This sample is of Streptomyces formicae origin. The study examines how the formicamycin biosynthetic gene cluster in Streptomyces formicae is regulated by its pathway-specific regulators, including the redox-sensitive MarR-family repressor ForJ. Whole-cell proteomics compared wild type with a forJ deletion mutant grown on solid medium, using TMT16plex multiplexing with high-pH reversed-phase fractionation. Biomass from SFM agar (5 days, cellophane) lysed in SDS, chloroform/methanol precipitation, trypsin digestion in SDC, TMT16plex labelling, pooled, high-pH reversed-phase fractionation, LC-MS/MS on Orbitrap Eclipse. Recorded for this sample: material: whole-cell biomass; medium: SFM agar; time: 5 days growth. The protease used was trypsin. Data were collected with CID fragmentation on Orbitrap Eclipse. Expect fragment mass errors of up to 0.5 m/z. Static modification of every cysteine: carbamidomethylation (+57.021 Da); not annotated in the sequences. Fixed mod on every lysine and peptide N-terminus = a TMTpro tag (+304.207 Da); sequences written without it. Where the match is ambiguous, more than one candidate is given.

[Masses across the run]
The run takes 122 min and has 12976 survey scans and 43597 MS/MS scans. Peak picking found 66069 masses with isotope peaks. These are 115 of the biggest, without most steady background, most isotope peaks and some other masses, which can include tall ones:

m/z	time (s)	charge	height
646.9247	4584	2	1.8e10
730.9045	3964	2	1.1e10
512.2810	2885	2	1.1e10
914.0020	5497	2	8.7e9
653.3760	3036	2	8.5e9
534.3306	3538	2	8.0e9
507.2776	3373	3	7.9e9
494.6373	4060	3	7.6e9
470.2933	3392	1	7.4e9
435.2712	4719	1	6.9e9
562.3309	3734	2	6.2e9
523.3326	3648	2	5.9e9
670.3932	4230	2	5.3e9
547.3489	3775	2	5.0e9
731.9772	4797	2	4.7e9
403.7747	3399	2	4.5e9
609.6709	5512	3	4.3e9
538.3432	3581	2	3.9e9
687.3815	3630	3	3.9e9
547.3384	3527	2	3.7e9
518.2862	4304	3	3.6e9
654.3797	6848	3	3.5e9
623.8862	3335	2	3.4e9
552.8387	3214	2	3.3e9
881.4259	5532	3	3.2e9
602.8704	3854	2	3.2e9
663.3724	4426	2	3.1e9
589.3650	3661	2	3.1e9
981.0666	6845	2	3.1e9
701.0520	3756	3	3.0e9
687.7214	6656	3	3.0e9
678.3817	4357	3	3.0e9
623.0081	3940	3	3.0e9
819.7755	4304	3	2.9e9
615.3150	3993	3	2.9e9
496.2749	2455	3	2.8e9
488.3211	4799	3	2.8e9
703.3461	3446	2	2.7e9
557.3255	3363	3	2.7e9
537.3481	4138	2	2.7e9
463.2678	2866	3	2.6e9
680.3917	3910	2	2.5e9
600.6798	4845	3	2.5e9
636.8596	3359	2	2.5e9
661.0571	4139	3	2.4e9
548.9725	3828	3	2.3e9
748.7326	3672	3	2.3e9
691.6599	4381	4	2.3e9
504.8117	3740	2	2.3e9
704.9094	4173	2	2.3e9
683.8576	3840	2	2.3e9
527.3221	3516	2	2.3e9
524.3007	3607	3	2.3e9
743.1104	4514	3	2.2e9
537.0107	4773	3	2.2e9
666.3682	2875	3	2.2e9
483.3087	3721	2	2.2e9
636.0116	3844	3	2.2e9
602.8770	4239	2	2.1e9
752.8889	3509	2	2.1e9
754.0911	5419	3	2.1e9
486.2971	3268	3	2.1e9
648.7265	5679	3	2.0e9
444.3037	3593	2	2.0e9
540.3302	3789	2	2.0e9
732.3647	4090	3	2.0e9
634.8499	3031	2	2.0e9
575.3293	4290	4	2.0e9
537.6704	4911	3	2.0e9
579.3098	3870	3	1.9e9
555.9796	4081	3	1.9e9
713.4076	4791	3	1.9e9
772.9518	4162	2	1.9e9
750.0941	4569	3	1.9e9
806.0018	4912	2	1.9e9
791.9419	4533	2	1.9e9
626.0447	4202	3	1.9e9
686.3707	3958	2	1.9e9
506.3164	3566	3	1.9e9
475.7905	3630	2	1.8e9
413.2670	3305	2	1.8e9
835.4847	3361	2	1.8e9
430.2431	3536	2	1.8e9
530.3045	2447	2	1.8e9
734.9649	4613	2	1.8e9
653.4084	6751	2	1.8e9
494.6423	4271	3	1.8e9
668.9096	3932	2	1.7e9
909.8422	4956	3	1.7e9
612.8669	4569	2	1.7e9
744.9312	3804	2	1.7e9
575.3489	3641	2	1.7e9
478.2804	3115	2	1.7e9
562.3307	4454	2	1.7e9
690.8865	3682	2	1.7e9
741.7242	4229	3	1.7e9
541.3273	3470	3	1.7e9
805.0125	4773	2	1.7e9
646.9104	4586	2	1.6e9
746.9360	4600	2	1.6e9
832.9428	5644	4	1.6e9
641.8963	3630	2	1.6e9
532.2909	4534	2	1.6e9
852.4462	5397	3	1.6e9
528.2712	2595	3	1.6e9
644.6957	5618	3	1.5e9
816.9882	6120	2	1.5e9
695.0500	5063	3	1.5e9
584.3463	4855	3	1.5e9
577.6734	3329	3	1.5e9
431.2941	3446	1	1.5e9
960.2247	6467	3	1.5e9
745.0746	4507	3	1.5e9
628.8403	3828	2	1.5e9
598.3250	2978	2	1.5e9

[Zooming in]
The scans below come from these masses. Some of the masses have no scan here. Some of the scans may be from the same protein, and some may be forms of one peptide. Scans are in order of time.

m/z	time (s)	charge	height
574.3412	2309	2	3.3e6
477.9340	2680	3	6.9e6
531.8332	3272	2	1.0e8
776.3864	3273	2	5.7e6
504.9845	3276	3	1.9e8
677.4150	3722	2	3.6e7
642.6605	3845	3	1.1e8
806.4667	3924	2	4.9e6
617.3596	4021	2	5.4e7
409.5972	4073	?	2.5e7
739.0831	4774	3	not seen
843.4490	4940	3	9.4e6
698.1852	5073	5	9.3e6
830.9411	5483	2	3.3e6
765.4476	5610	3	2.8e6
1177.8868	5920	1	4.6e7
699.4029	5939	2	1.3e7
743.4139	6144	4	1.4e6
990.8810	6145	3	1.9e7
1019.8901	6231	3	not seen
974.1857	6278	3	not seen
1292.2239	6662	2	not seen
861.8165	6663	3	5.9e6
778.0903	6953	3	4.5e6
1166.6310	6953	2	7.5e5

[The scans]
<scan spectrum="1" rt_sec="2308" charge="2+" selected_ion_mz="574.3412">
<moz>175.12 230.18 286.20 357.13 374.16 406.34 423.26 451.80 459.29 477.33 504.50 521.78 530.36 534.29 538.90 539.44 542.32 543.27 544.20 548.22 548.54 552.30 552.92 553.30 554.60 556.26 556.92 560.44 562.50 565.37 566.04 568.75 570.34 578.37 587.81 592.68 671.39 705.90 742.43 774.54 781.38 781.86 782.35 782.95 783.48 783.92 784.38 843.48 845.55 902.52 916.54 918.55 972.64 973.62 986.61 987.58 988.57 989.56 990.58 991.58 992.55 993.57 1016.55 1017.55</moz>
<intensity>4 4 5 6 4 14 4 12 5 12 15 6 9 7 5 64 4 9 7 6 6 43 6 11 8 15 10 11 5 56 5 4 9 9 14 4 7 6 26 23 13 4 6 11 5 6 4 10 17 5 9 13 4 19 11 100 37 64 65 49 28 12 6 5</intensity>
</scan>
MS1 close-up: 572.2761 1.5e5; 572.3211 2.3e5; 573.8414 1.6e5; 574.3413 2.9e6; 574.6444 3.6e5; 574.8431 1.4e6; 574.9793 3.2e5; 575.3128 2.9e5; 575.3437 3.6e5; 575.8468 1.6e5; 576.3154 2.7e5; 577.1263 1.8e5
Assignments:
175.12 → y1
286.20 → y3-17
357.13 → y4-17
374.16 → y4
406.34 → b1
459.29 → b2-18
477.33 → b2
560.44 → b3-18
565.37 → p-18^2
570.34 → y6
578.37 → b3
671.39 → y7
742.43 → y8
774.54 → b5
845.55 → b6
902.52 → b7
973.62 → b8
Best candidate: TATPVAGAR
Assignment confidence: 99%
From: Purple acid phosphatase (KY5_7329, A0A291QLD8)

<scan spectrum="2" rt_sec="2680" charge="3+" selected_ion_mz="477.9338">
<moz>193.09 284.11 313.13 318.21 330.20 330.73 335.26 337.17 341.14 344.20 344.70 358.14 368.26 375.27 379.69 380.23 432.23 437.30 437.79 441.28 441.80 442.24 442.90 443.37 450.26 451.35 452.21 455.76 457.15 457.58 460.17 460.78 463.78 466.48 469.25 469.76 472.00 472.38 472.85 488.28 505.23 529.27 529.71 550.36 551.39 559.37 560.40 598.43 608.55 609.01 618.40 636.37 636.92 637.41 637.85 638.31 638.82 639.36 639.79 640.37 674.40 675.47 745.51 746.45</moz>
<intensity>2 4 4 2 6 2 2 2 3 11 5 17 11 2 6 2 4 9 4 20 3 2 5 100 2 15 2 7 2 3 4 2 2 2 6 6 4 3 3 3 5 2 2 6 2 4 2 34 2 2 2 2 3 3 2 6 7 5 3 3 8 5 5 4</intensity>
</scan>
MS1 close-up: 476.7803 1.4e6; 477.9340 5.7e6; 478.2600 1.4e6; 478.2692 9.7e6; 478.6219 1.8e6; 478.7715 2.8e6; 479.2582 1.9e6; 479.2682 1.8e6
Assignments:
344.20 → b4^2
358.14 → y3-17
375.27 → y3
437.30 → b6^2
488.28 → y4
550.36 → b3
551.39 → b3 iso1
559.37 → y5
560.40 → y5 iso1
674.40 → y6
745.51 → y7
Best candidate: SGTHADALISR
Assignment confidence: 98%
From: nitrile hydratase (KY5_3067c, A0A291Q9C3)

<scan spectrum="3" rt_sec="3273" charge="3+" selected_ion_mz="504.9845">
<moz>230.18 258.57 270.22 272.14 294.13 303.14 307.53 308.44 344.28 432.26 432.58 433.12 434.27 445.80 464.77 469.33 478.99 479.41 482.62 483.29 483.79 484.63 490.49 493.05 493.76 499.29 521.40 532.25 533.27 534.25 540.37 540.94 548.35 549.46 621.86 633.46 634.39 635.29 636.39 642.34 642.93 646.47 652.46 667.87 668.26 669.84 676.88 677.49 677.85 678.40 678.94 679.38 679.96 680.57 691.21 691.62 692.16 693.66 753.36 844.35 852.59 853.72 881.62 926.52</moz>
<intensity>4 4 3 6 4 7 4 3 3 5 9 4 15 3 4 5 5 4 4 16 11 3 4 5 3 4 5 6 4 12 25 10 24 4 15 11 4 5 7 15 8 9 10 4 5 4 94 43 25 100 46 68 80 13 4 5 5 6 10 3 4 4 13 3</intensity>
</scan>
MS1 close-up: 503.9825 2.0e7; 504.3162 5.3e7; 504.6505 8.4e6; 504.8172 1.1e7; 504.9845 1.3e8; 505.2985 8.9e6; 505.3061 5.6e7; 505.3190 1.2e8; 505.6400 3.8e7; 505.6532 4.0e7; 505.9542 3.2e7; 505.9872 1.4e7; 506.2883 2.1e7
Assignments:
434.27 → b1 or y4^2
483.29 → b5^2
540.37 → y6^2
548.35 → y2
549.46 → y2 iso1
646.47 → b3
Best candidate: EIVYRPK
Assignment confidence: 70%
Runners-up: another sequence or form - 30%
From: asparagine synthase (glutamine-hydrolyzing) (KY5_0162c, A0A291Q0G2), if the peptide is right

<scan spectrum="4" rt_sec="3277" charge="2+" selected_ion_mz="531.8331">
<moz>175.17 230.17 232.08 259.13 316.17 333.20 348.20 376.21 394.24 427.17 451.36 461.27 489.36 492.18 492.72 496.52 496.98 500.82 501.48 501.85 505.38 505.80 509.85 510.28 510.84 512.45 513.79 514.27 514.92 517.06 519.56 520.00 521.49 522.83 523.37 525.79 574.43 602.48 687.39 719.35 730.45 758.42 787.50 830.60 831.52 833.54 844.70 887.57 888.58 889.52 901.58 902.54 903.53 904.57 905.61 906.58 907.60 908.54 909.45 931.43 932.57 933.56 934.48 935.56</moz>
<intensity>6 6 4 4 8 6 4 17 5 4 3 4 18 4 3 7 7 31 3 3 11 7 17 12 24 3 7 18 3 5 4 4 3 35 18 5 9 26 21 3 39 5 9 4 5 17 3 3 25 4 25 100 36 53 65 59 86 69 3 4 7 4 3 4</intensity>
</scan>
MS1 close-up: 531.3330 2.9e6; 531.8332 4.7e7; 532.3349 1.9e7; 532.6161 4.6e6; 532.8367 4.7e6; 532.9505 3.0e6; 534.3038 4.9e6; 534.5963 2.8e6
Assignments:
175.17 → y1
259.13 → y2-17
316.17 → y3-17
333.20 → y3
348.20 → a1
376.21 → b1
489.36 → b2
522.83 → p-18^2
574.43 → a3 or y5
602.48 → b3
687.39 → y6
730.45 → b4
787.50 → b5
888.58 → b6
889.52 → b6 iso1
Best candidate: ALLQGTR
Assignment confidence: 99%
From: SAM-dependent methyltransferase (KY5_6599, A0A291QJC2)

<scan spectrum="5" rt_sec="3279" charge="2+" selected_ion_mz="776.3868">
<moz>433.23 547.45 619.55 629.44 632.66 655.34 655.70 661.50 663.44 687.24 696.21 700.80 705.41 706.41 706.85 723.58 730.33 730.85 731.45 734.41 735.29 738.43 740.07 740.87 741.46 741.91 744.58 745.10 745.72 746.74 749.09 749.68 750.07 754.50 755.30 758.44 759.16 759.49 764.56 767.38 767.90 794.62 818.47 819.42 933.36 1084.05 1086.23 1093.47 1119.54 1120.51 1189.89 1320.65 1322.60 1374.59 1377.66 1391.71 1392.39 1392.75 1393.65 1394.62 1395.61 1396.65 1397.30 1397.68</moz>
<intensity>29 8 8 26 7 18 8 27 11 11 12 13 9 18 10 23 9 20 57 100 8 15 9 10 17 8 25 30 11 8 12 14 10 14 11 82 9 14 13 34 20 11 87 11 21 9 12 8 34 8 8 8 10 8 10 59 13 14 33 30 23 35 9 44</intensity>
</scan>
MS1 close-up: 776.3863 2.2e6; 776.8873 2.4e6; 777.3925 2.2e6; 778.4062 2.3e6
Assignments:
433.23 → b1
706.41 → a3
730.33 → y7-17
734.41 → b3
735.29 → b3 iso1
767.38 → p-18^2
818.47 → y8
819.42 → y8 iso1
933.36 → y9 or b5
1093.47 → b6
1119.54 → y10
1120.51 → y10 iso1
1377.66 → b10
Best candidate: QWDAQCGGGLR
Assignment confidence: 99%
From: Cys-tRNA(Pro) deacylase YbaK (KY5_5766, A0A291QH30)

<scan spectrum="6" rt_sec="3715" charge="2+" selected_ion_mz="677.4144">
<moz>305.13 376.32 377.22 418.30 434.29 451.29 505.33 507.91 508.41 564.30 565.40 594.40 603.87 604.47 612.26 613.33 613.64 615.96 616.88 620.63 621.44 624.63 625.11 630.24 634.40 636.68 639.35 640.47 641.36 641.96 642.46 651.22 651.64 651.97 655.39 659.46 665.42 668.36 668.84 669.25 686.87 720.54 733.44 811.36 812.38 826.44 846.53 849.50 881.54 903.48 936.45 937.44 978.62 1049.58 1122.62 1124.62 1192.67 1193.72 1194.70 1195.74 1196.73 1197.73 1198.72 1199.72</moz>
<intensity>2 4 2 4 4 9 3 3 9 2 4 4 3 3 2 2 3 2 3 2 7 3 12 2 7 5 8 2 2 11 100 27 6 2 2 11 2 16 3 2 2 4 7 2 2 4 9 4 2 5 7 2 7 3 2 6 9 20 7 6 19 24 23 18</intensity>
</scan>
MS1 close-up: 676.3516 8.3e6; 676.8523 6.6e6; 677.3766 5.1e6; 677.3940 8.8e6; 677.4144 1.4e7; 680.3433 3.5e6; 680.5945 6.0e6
Assignments:
376.32 → b1
434.29 → y1-17
451.29 → y1
505.33 → b2
508.41 → y2
604.47 → y3-17
621.44 → y3
634.40 → b3
668.36 → p-18^2
720.54 → y4
733.44 → b4
846.53 → b5
849.50 → y5
903.48 → b6
978.62 → y6
Best candidate: AEEVLGK
Assignment confidence: 99%
From: Ribosomal RNA small subunit methyltransferase G (rsmG, A0A291QC41)

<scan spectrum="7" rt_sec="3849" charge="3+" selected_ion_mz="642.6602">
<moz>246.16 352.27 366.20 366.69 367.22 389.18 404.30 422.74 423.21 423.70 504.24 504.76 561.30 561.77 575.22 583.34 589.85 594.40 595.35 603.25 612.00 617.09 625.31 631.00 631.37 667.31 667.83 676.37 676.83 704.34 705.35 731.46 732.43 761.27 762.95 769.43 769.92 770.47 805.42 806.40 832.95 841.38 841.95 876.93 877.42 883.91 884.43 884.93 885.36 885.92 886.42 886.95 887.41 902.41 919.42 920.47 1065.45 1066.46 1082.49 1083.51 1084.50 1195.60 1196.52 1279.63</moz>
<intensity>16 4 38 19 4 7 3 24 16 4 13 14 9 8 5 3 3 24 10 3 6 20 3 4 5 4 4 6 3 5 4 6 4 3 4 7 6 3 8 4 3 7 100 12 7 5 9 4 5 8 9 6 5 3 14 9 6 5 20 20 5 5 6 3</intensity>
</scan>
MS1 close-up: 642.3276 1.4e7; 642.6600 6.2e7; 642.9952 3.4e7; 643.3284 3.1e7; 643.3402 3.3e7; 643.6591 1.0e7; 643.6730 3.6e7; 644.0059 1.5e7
Assignments:
366.20 → b4^2
389.18 → y3
422.74 → b5^2
504.24 → y4
504.76 → b6^2
561.30 → b7^2
575.22 → y5
594.40 → b3
595.35 → b3 iso1
612.00 → b8^2
676.37 → b9^2
704.34 → y6
731.46 → b4
769.43 → b11^2
805.42 → y7
806.40 → y7 iso1
876.93 → b13^2
902.41 → y8-17
919.42 → y8
920.47 → y8 iso1
1065.45 → y9-17
1066.46 → y9-17 iso1
1082.49 → y9
1195.60 → y10
Best candidate: AAFHLYNTEADVDR
Assignment confidence: 99%
From: Cysteine desulfurase (KY5_1785c, A0A291Q5P6)

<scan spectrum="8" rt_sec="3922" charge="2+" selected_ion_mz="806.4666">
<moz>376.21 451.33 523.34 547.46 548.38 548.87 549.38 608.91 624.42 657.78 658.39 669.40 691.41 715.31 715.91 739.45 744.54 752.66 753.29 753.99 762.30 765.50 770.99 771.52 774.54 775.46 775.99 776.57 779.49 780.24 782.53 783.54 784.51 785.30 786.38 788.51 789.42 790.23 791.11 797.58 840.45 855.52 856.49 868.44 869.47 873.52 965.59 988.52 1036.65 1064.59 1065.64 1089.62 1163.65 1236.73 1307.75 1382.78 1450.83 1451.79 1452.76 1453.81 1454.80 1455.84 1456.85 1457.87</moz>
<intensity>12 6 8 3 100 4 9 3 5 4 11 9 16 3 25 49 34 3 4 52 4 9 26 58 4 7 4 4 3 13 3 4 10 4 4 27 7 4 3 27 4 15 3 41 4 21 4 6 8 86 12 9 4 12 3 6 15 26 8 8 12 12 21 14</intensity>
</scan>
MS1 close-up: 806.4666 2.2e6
Assignments:
376.21 → b1
451.33 → y1
523.34 → b2
548.38 → y2
624.42 → b3
739.45 → b4
744.54 → y4
797.58 → p-18^2
840.45 → a5
855.52 → y5-18
868.44 → b5
869.47 → b5 iso1
873.52 → y5
965.59 → b6
988.52 → y6
1036.65 → a7
1064.59 → b7
1065.64 → b7 iso1
1089.62 → y7
1236.73 → y8
Best candidate: AFTDEPVPK
Assignment confidence: 99%
From: Nitroreductase (KY5_0073, A0A291Q0D1)

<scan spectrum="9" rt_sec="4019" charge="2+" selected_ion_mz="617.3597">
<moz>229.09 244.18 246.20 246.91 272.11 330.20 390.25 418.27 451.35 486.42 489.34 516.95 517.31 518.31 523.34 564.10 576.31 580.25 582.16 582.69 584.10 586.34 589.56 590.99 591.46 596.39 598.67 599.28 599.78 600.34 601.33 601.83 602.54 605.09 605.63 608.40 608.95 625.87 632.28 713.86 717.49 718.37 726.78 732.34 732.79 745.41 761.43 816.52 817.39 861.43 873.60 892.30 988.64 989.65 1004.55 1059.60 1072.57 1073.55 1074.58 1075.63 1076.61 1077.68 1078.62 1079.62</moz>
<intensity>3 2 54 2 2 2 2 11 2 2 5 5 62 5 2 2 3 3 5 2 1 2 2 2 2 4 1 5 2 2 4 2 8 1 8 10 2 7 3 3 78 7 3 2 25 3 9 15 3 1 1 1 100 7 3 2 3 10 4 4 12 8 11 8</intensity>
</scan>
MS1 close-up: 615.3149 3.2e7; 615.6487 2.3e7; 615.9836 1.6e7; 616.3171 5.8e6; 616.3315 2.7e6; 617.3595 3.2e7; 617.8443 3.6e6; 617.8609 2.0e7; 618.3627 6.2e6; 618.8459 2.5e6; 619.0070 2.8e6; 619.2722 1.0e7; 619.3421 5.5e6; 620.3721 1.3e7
Assignments:
229.09 → y2-17
246.20 → y2
418.27 → y4 or b1
489.34 → b2
517.31 → y5
518.31 → y5 iso1
602.54 → b3
608.40 → p-18^2
632.28 → y6
717.49 → b4
718.37 → b4 iso1
745.41 → y7
816.52 → b5 or y8
873.60 → b6
988.64 → b7
989.65 → b7 iso1
1059.60 → b8
Best candidate: LAIDVGDAR
Assignment confidence: 99%
From: Putative pre-16S rRNA nuclease (KY5_1282c, A0A291Q3G0)

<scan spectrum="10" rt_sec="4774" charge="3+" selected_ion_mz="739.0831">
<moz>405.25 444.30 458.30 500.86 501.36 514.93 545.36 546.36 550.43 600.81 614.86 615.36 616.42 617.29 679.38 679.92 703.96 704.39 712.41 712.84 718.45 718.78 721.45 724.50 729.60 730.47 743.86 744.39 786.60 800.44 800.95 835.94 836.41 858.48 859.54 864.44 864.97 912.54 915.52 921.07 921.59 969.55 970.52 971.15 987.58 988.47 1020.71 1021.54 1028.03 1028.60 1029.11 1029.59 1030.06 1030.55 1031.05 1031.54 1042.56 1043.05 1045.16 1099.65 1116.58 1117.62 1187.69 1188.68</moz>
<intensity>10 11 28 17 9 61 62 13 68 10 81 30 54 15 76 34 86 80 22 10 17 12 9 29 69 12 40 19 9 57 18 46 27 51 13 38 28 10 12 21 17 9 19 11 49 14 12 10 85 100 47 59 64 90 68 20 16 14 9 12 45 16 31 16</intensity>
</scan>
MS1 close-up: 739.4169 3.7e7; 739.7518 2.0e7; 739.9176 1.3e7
Assignments:
458.30 → b7^2
514.93 → b8^2
545.36 → y5
546.36 → y5 iso1
550.43 → b9^2
614.86 → b10^2
616.42 → y6
617.29 → y6 iso1
679.38 → b11^2
729.60 → y7
730.47 → y7 iso1
743.86 → b12^2
800.44 → b13^2
835.94 → b14^2
858.48 → y8
859.54 → y8 iso1
864.44 → b15^2
915.52 → b7
921.07 → b16^2
969.55 → y9-18
970.52 → b17^2 or y9-17
987.58 → y9
988.47 → y9 iso1
1028.60 → b8
1099.65 → b9
1116.58 → y10
1117.62 → y10 iso1
1187.69 → y11
1188.68 → y11 iso1
Best candidate: RPAGTGALAEEELAGLVTR
Assignment confidence: 99%
From: nitrile hydratase (KY5_3067c, A0A291Q9C3)

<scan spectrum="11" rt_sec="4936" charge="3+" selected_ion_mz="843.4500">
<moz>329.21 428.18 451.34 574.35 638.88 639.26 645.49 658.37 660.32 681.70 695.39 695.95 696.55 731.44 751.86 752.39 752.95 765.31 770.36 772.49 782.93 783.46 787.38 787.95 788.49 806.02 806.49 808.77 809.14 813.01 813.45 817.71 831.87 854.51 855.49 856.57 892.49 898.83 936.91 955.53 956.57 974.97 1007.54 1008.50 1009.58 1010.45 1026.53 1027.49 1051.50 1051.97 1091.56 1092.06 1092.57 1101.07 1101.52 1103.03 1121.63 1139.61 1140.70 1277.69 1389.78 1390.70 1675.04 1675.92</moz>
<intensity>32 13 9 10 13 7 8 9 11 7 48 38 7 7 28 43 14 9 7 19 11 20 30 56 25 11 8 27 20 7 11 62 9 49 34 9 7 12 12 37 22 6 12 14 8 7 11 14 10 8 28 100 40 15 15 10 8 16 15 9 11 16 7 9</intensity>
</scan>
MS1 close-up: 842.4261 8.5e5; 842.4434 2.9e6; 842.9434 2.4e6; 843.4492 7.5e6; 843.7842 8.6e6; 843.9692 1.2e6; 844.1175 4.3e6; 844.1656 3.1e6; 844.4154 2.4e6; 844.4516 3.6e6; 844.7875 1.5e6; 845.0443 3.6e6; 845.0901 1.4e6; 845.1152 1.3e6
Assignments:
329.21 → y3
428.18 → y4
574.35 → b3
638.88 → b10^2
645.49 → b4
658.37 → y6
695.39 → b11^2
752.39 → b12^2
787.38 → b13^2
854.51 → y8
855.49 → y8 iso1
892.49 → b6
898.83 → y17^2
955.53 → y9
956.57 → y9 iso1
1007.54 → b7
1008.50 → y10-18
1026.53 → y10
1027.49 → y20^2
1051.50 → b18^2
1091.56 → b19-18^2
1101.07 → b19^2
1121.63 → y11-18
1139.61 → y11
1389.78 → b11
1675.04 → b14
1675.92 → b14 iso1
Best candidate: IGVASCDPDGILATPVETVPGR
Assignment confidence: 99%
From: Putative pre-16S rRNA nuclease (KY5_1282c, A0A291Q3G0)

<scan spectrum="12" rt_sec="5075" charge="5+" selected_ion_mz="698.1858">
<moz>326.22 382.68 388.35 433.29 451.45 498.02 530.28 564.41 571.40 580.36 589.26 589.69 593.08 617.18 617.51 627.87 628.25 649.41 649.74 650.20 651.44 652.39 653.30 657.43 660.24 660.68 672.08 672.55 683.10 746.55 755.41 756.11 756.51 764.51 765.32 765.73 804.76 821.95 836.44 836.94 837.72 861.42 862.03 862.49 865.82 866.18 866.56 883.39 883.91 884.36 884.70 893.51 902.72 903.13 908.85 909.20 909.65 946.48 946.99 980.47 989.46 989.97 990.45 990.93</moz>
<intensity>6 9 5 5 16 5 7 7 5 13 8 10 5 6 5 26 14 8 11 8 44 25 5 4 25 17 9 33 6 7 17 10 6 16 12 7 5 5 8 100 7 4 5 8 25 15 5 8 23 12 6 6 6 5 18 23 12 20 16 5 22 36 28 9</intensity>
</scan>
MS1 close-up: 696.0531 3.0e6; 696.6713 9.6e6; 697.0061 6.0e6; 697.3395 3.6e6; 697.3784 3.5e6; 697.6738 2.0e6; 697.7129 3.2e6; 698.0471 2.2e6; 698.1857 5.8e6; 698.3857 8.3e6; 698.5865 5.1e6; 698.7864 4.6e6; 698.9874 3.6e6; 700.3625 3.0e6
Assignments:
433.29 → b1
580.36 → b2
589.69 → y16^3
627.87 → y17^3
651.44 → b3
660.24 → y18^3
755.41 → b8^2
764.51 → b4
836.94 → y20^3
865.82 → y21^3
883.91 → y16^2
893.51 → b5
908.85 → y22^3
946.48 → y23^3
989.97 → y18^2
Best candidate: QFALESPKPDPADALDHLYATGLRPR
Assignment confidence: 90%
From: Acetoin dehydrogenase E1 component alpha-subunit (KY5_0304, A0A291Q158)

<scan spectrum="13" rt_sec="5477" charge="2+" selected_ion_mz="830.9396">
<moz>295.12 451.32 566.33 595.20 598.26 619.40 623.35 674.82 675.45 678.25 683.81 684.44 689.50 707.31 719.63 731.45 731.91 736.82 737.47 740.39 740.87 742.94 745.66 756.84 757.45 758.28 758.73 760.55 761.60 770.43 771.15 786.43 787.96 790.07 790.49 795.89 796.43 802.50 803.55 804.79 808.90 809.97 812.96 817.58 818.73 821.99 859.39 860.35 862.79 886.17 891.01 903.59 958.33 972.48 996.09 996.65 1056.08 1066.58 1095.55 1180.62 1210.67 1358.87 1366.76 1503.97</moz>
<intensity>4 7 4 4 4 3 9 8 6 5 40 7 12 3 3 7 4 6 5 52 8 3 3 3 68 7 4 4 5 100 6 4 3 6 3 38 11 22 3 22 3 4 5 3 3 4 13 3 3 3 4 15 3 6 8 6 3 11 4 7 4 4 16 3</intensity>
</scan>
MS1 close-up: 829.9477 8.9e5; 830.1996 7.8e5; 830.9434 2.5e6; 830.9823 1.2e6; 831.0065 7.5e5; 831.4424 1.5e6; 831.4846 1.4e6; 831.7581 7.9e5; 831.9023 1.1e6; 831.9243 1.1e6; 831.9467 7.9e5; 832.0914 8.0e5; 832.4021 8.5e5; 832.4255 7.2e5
Assignments:
295.12 → y2
595.20 → y5
689.50 → b4
802.50 → b5
803.55 → b5 iso1
821.99 → p-18^2
859.39 → y7
860.35 → y7 iso1
903.59 → b6
972.48 → y8
1066.58 → b7
1180.62 → b8
1366.76 → b10
Best candidate: DGLVLTYNGELY
Assignment confidence: 99%
From: asparagine synthase (glutamine-hydrolyzing) (KY5_0162c, A0A291Q0G2)

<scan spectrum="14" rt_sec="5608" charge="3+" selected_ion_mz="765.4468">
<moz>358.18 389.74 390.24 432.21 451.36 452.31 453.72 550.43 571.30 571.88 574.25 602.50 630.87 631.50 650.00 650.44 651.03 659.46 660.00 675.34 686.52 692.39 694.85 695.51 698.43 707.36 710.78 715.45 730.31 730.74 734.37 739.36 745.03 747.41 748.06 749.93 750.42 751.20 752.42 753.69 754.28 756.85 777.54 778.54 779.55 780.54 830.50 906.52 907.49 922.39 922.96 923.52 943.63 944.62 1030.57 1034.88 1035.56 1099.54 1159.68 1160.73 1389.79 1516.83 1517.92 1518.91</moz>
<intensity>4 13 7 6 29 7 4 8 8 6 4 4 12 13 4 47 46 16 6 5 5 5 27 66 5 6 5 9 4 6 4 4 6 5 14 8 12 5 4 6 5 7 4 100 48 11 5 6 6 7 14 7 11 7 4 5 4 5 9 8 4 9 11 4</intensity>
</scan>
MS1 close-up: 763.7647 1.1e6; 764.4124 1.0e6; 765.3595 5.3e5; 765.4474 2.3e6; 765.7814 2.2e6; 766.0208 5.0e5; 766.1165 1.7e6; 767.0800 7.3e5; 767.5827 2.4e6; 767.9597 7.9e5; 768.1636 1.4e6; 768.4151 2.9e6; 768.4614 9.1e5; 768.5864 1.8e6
Assignments:
389.74 → y4^2
451.36 → y1
452.31 → y1 iso1
550.43 → y2
602.50 → b3
630.87 → b9^2
650.44 → b10-18^2
659.46 → b10^2
694.85 → b11^2
715.45 → b4
749.93 → b12-18^2
778.54 → y4
779.55 → y4 iso1
830.50 → b5
906.52 → y5
922.96 → b15^2
943.63 → b6
944.62 → b6 iso1
1030.57 → b7
1159.68 → b8
1160.73 → b8 iso1
1516.83 → b12
1517.92 → b12 iso1
Best candidate: LAIIDLSETGAQPMVK
Assignment confidence: 99%
From: asparagine synthase (glutamine-hydrolyzing) (KY5_0162c, A0A291Q0G2)

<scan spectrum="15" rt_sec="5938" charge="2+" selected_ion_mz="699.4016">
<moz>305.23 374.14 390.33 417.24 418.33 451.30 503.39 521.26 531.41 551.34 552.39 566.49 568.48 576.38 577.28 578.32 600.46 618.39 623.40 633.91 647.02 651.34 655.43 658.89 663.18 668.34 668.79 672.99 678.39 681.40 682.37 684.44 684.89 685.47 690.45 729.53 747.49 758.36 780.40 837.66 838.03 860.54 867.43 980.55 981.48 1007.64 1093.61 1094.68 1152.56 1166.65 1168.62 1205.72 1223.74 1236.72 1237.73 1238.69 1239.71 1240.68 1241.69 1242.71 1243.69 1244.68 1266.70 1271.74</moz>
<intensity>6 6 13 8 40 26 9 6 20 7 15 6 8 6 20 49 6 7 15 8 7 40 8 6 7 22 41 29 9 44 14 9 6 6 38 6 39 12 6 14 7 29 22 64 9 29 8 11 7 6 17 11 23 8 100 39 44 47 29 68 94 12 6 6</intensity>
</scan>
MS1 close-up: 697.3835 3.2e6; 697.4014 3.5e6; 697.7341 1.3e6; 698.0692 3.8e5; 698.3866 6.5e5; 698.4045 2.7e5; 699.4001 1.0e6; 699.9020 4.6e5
Assignments:
374.14 → y3-17
390.33 → a1
418.33 → b1
503.39 → a2
521.26 → y4-17
531.41 → b2
600.46 → b3-18
618.39 → b3
651.34 → y5
690.45 → p-18^2
729.53 → b4-18
747.49 → b4
780.40 → y6
860.54 → b5
867.43 → y7
980.55 → y8
981.48 → y8 iso1
1007.64 → b6
1094.68 → b7
1205.72 → b8-18
1223.74 → b8
Best candidate: ILSELFSER
Assignment confidence: 99%
From: Cys-tRNA(Pro) deacylase YbaK (KY5_5766, A0A291QH30)

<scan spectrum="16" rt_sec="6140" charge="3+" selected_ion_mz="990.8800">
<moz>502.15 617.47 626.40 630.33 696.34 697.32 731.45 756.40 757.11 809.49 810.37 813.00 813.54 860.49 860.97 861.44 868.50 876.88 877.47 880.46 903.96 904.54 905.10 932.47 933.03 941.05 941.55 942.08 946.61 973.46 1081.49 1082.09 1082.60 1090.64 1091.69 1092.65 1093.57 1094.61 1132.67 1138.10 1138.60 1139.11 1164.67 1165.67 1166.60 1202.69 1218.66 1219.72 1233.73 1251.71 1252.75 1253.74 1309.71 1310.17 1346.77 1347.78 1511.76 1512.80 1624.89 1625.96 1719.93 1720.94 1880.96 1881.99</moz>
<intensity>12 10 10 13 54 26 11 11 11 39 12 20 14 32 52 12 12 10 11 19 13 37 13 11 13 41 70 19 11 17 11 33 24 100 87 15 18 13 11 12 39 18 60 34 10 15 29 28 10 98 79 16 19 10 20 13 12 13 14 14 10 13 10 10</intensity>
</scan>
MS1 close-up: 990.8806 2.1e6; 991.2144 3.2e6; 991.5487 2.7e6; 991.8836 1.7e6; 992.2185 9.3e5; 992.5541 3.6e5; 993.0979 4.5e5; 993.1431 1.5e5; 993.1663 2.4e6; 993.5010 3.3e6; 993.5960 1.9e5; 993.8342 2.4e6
Assignments:
626.40 → b9^2
696.34 → y7
697.32 → y7 iso1
731.45 → b4
756.40 → b11^2
809.49 → y8
810.37 → y8 iso1
813.00 → b12^2
860.97 → y16^2
877.47 → b13^2
880.46 → y9
903.96 → y17^2
941.05 → b14^2
946.61 → b6
1081.49 → b17^2
1090.64 → y11
1091.69 → y11 iso1
1093.57 → b7
1094.61 → b7 iso1
1138.60 → b18^2
1164.67 → b8
1165.67 → b8 iso1
1218.66 → y12
1233.73 → b9-18
1251.71 → b9
1252.75 → b9 iso1
1309.71 → b22^2
1346.77 → y13
1347.78 → y13 iso1
1511.76 → b11
1512.80 → b11 iso1
1624.89 → b12
1625.96 → b12 iso1
1719.93 → y16
1880.96 → b14
1881.99 → b14 iso1
Best candidate: LVVDNTFASPYLQQPLALGADVVVH
Assignment confidence: 99%
From: Cystathionine gamma-synthase (KY5_5095, A0A291QF77)

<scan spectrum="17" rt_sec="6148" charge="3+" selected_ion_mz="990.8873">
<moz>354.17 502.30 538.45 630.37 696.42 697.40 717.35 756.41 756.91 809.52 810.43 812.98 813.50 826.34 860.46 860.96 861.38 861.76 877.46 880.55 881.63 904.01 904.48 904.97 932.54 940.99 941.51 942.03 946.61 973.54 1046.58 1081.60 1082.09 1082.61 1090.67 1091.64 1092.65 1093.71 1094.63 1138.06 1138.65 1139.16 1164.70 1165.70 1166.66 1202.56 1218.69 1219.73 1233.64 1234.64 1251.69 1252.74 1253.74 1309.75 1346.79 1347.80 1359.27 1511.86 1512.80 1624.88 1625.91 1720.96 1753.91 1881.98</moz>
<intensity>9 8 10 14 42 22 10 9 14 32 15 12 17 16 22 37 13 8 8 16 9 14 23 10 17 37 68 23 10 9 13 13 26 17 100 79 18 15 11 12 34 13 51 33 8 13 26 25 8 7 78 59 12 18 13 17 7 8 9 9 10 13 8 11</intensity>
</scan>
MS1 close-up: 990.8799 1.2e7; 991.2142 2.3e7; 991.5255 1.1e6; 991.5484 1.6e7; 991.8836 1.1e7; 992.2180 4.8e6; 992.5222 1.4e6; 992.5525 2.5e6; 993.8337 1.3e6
The same precursor as scan 16 and at about the same time. Recurring here: scan 16's b17^2, y7, y8, y9, y11, y12, y13 and y16^2.
Assignments:
354.17 → y3
696.42 → y7
697.40 → y7 iso1
756.41 → b11^2
809.52 → y8
810.43 → y8 iso1
812.98 → b12^2
860.96 → y16^2
877.46 → b13^2
880.55 → y9
881.63 → y9 iso1
904.48 → y17^2
940.99 → b14^2
946.61 → b6
1081.60 → b17^2
1090.67 → y11
1091.64 → y11 iso1
1138.06 → b18^2
1164.70 → b8
1165.70 → b8 iso1
1202.56 → b20^2
1218.69 → y12
1233.64 → b9-18
1251.69 → b9
1252.74 → b9 iso1
1346.79 → y13
1511.86 → b11
1624.88 → b12
1625.91 → b12 iso1
Best candidate: LVVDNTFASPYLQQPLALGADVVVH
Assignment confidence: 90%
From: Cystathionine gamma-synthase (KY5_5095, A0A291QF77)

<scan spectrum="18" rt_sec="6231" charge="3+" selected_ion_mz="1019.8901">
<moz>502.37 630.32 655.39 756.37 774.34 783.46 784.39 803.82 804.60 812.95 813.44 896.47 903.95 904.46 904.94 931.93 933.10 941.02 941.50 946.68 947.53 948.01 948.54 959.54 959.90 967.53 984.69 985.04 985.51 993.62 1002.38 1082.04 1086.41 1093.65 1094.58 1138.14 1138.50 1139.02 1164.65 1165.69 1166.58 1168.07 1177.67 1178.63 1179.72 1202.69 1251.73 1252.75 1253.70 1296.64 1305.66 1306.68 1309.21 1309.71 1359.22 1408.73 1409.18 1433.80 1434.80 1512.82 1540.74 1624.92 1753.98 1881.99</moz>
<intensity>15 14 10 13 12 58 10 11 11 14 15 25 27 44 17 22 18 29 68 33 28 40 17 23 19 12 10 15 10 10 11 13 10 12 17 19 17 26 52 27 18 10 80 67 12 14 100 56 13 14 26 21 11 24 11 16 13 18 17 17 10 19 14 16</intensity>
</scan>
Compared with scan 17, this peptide measures about 87.01 Da heavier. Recurring here: that scan's b6, b8, b9, b12 and b18^2. Moved by the same mass: scan 17's y7 to 783.46 (y8 here), y8 to 896.47 (y9 here), y9 to 967.53 (y10 here), y11 to 1177.67 (y12 here), y12 to 1305.66 (y13 here).
Assignments:
655.39 → y6
774.34 → y15^2
783.46 → y8
784.39 → y8 iso1
896.47 → y9
904.46 → y17^2
941.50 → b14^2
946.68 → b6
948.01 → y18^2
967.53 → y10
1093.65 → b7
1138.14 → b18^2
1164.65 → b8
1165.69 → b8 iso1
1177.67 → y12
1178.63 → y12 iso1
1251.73 → b9
1252.75 → b9 iso1
1305.66 → y13
1306.68 → y13 iso1
1309.71 → b22^2
1359.22 → b23^2
1433.80 → y14
1434.80 → y14 iso1
1624.92 → b12
Best candidate: LVVDNTFASPYLQQPLALGADVVVHS
Assignment confidence: 90%
From: Cystathionine gamma-synthase (KY5_5095, A0A291QF77)

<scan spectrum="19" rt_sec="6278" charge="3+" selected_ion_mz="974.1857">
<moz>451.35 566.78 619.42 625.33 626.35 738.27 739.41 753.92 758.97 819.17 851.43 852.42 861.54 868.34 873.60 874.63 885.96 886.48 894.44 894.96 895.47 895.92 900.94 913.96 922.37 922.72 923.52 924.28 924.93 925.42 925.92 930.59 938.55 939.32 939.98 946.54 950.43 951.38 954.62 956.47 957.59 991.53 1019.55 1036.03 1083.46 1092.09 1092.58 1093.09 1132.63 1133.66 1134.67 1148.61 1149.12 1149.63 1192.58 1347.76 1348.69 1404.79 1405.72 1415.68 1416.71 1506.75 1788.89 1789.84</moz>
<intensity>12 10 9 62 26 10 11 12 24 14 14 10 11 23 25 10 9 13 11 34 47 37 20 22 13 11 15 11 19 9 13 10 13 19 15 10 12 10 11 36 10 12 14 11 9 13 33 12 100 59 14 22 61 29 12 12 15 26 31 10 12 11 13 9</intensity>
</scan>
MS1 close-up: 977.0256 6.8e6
Assignments:
625.33 → y5
626.35 → y5 iso1
738.27 → y6
758.97 → b12^2
851.43 → y7
894.96 → y16^2
922.37 → y8
950.43 → b16^2
1019.55 → b8
1036.03 → b18^2
1092.58 → b19^2
1132.63 → b9
1133.66 → b9 iso1
1149.12 → b20^2
1192.58 → b21^2
1347.76 → y12
1404.79 → y13
1415.68 → b11
1788.89 → y16
1789.84 → y16 iso1
Best candidate: TPASSGVDLPWTGPQTVALISEFSR
Assignment confidence: 90%
From: Cys-tRNA(Pro) deacylase YbaK (KY5_5766, A0A291QH30)

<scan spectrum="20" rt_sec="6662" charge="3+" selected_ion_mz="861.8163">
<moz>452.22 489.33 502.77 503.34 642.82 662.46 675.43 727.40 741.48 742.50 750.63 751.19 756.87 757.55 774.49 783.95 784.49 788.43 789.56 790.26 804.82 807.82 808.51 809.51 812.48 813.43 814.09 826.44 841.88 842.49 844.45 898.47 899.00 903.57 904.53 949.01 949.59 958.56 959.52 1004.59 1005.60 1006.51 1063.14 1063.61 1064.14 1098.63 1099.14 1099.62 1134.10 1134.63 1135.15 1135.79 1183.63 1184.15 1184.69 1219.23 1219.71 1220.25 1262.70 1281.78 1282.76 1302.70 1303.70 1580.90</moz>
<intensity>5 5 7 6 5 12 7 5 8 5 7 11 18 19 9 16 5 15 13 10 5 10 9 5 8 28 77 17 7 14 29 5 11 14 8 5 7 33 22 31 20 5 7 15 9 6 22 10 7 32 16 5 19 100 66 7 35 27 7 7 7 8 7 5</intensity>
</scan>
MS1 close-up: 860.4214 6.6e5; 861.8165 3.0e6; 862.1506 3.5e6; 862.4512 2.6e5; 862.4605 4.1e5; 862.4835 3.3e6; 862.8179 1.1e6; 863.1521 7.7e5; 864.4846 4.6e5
Assignments:
489.33 → b2
675.43 → b3
756.87 → b11^2
774.49 → b4
788.43 → y8
813.43 → b12^2
899.00 → b14^2
903.57 → b5
904.53 → b5 iso1
949.01 → b15^2
958.56 → y10
959.52 → y10 iso1
1004.59 → b6
1005.60 → b6 iso1
1063.14 → b17^2
1098.63 → b18^2
1134.63 → b19^2
1184.15 → b20^2
1184.69 → y12
1219.23 → b21^2
1281.78 → y13
1302.70 → b9
1303.70 → b9 iso1
Best candidate: AIWVETPSNPLLGITDIAAVAQ
Assignment confidence: 90%
From: Cystathionine gamma-synthase (KY5_5095, A0A291QF77)

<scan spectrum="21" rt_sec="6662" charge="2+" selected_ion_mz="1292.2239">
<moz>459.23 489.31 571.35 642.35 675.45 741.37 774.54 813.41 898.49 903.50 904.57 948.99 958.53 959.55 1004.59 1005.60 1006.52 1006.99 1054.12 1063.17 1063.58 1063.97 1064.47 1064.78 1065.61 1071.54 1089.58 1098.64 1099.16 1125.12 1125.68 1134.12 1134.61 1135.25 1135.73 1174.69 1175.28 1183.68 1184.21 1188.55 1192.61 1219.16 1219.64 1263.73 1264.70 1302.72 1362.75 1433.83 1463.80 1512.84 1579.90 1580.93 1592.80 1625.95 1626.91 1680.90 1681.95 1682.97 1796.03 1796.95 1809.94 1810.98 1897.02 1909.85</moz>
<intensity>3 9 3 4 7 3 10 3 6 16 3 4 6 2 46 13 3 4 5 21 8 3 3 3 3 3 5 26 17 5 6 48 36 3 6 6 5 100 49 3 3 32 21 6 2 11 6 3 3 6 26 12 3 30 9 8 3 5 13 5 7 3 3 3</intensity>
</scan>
The same neutral mass as scan 20, at another charge and at about the same time. Shared peaks include scan 20's b2, b3, b4, b5, b6, b9 and y10.
Assignments:
459.23 → y5
489.31 → b2
675.45 → b3
774.54 → b4
903.50 → b5
904.57 → b5 iso1
958.53 → y10
959.55 → y10 iso1
1004.59 → b6
1005.60 → b6 iso1
1071.54 → y11
1188.55 → b8
1263.73 → y13-18
1302.72 → b9
1512.84 → b11
1579.90 → y16
1580.93 → y16 iso1
1625.95 → b12
1626.91 → b12 iso1
1680.90 → y17
1681.95 → y17 iso1
1682.97 → b13
1796.03 → b14
1796.95 → b14 iso1
1809.94 → y18
1810.98 → y18 iso1
1897.02 → b15
Best candidate: AIWVETPSNPLLGITDIAAVAQ
Assignment confidence: 99%
From: Cystathionine gamma-synthase (KY5_5095, A0A291QF77)

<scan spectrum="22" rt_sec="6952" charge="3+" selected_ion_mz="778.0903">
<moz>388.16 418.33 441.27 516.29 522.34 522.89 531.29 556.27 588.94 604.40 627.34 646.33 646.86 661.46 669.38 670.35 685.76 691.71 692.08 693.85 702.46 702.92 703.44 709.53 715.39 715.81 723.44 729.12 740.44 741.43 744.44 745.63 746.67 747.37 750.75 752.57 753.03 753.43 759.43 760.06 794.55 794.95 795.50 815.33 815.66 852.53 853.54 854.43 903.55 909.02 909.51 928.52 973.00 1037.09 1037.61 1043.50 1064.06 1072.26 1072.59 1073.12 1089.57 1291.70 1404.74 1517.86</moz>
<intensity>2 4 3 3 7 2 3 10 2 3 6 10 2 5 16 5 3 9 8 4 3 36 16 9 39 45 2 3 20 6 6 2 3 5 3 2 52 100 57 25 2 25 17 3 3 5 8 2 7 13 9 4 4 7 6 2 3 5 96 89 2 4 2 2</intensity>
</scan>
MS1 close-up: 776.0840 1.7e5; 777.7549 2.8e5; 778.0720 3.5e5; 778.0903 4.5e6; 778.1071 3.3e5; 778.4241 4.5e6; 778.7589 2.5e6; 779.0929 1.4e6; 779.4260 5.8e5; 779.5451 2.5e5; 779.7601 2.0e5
Assignments:
388.16 → y4
418.33 → b1
516.29 → y5
604.40 → b3
646.33 → b10^2
661.46 → b4
693.85 → b11-18^2
702.92 → b11^2
744.44 → y7
745.63 → y7 iso1
759.43 → b12^2
794.95 → b13^2
815.33 → y8
852.53 → b14^2
903.55 → b6
909.02 → b15^2
928.52 → y9
973.00 → b16^2
1037.09 → b17^2
1072.59 → b18^2
1291.70 → b10
1404.74 → b11
1517.86 → b12
Best candidate: LSVGIESADDLIADLQQALG
Assignment confidence: 90%
From: Cystathionine gamma-synthase (KY5_5095, A0A291QF77)

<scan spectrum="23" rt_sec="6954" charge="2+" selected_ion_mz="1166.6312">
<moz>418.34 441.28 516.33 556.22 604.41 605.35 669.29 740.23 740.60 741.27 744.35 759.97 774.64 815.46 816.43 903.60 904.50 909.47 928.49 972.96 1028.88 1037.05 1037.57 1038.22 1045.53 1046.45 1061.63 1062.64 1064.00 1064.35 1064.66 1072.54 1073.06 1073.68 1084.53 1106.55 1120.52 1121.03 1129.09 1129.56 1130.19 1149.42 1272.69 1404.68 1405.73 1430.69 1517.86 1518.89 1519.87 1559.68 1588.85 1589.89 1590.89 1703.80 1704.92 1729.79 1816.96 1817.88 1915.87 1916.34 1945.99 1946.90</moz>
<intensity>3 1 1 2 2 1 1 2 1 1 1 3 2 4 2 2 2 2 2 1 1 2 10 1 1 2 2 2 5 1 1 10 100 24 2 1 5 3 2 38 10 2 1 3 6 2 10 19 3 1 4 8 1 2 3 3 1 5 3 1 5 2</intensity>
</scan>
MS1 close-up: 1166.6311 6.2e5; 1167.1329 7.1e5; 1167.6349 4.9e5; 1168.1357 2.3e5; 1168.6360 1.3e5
The same neutral mass as scan 22, at another charge and at about the same time. The peaks in common include scan 22's b1, b3, b6, b11, b12, y5, y8 and y9.
Assignments:
418.34 → b1
516.33 → y5
604.41 → b3
605.35 → b3 iso1
815.46 → y8
816.43 → y8 iso1
903.60 → b6
904.50 → b6 iso1
928.49 → y9
1404.68 → b11
1517.86 → b12
1588.85 → b13
1816.96 → b15
Best candidate: LSVGIESADDLIADLQQALG
Assignment confidence: 90%
From: Cystathionine gamma-synthase (KY5_5095, A0A291QF77)

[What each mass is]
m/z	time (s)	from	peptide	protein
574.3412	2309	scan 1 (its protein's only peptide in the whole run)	TATPVAGAR	Purple acid phosphatase (A0A291QLD8) (rests on one peptide)
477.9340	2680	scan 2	SGTHADALISR	nitrile hydratase (A0A291Q9C3)
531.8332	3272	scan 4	ALLQGTR	SAM-dependent methyltransferase (A0A291QJC2)
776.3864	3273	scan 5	QWDAQCGGGLR	Cys-tRNA(Pro) deacylase YbaK (A0A291QH30)
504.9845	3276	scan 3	EIVYRPK (uncertain)	asparagine synthase (glutamine-hydrolyzing) (A0A291Q0G2), if the peptide is right
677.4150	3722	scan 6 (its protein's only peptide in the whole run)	AEEVLGK	rsmG (rests on one peptide)
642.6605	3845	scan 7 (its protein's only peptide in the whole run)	AAFHLYNTEADVDR	Cysteine desulfurase (A0A291Q5P6) (rests on one peptide)
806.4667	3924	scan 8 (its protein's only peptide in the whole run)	AFTDEPVPK	Nitroreductase (A0A291Q0D1) (rests on one peptide)
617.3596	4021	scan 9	LAIDVGDAR	Putative pre-16S rRNA nuclease (A0A291Q3G0)
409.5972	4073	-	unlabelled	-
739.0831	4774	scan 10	RPAGTGALAEEELAGLVTR	nitrile hydratase (A0A291Q9C3)
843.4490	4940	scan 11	IGVASCDPDGILATPVETVPGR	Putative pre-16S rRNA nuclease (A0A291Q3G0)
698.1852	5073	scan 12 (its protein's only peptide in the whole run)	QFALESPKPDPADALDHLYATGLRPR	Acetoin dehydrogenase E1 component alpha-subunit (A0A291Q158) (rests on one peptide)
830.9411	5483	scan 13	DGLVLTYNGELY	asparagine synthase (glutamine-hydrolyzing) (A0A291Q0G2)
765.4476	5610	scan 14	LAIIDLSETGAQPMVK	asparagine synthase (glutamine-hydrolyzing) (A0A291Q0G2)
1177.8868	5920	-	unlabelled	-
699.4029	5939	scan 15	ILSELFSER	Cys-tRNA(Pro) deacylase YbaK (A0A291QH30)
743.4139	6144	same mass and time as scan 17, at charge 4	LVVDNTFASPYLQQPLALGADVVVH	Cystathionine gamma-synthase (A0A291QF77)
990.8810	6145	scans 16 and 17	LVVDNTFASPYLQQPLALGADVVVH	Cystathionine gamma-synthase (A0A291QF77)
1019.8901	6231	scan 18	LVVDNTFASPYLQQPLALGADVVVHS	Cystathionine gamma-synthase (A0A291QF77)
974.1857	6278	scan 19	TPASSGVDLPWTGPQTVALISEFSR	Cys-tRNA(Pro) deacylase YbaK (A0A291QH30)
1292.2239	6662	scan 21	AIWVETPSNPLLGITDIAAVAQ	Cystathionine gamma-synthase (A0A291QF77)
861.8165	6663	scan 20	AIWVETPSNPLLGITDIAAVAQ	Cystathionine gamma-synthase (A0A291QF77)
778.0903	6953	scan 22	LSVGIESADDLIADLQQALG	Cystathionine gamma-synthase (A0A291QF77)
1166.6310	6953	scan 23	LSVGIESADDLIADLQQALG	Cystathionine gamma-synthase (A0A291QF77)

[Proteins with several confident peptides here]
- Scans 2 and 10: 2 peptides of nitrile hydratase (KY5_3067c, A0A291Q9C3). These scans cover residues 2-12 and 168-186 of its 195 residues.
- Scans 5, 15 and 19: 3 peptides of Cys-tRNA(Pro) deacylase YbaK (KY5_5766, A0A291QH30). These scans cover residues 64-72, 90-114 and 185-195 of its 483 residues.
- Scans 9 and 11: 2 peptides of Putative pre-16S rRNA nuclease (KY5_1282c, A0A291Q3G0). These scans cover residues 14-44 of its 161 residues.
- Scans 13 and 14: 2 peptides of asparagine synthase (glutamine-hydrolyzing) (KY5_0162c, A0A291Q0G2). These scans cover residues 51-78 of its 641 residues. Scan 3 may belong here too.
- Scans 16, 17, 18, 20, 21, 22 and 23: 4 peptides of Cystathionine gamma-synthase (KY5_5095, A0A291QF77). These scans cover residues 146-167, 176-201 and 365-384 of its 384 residues.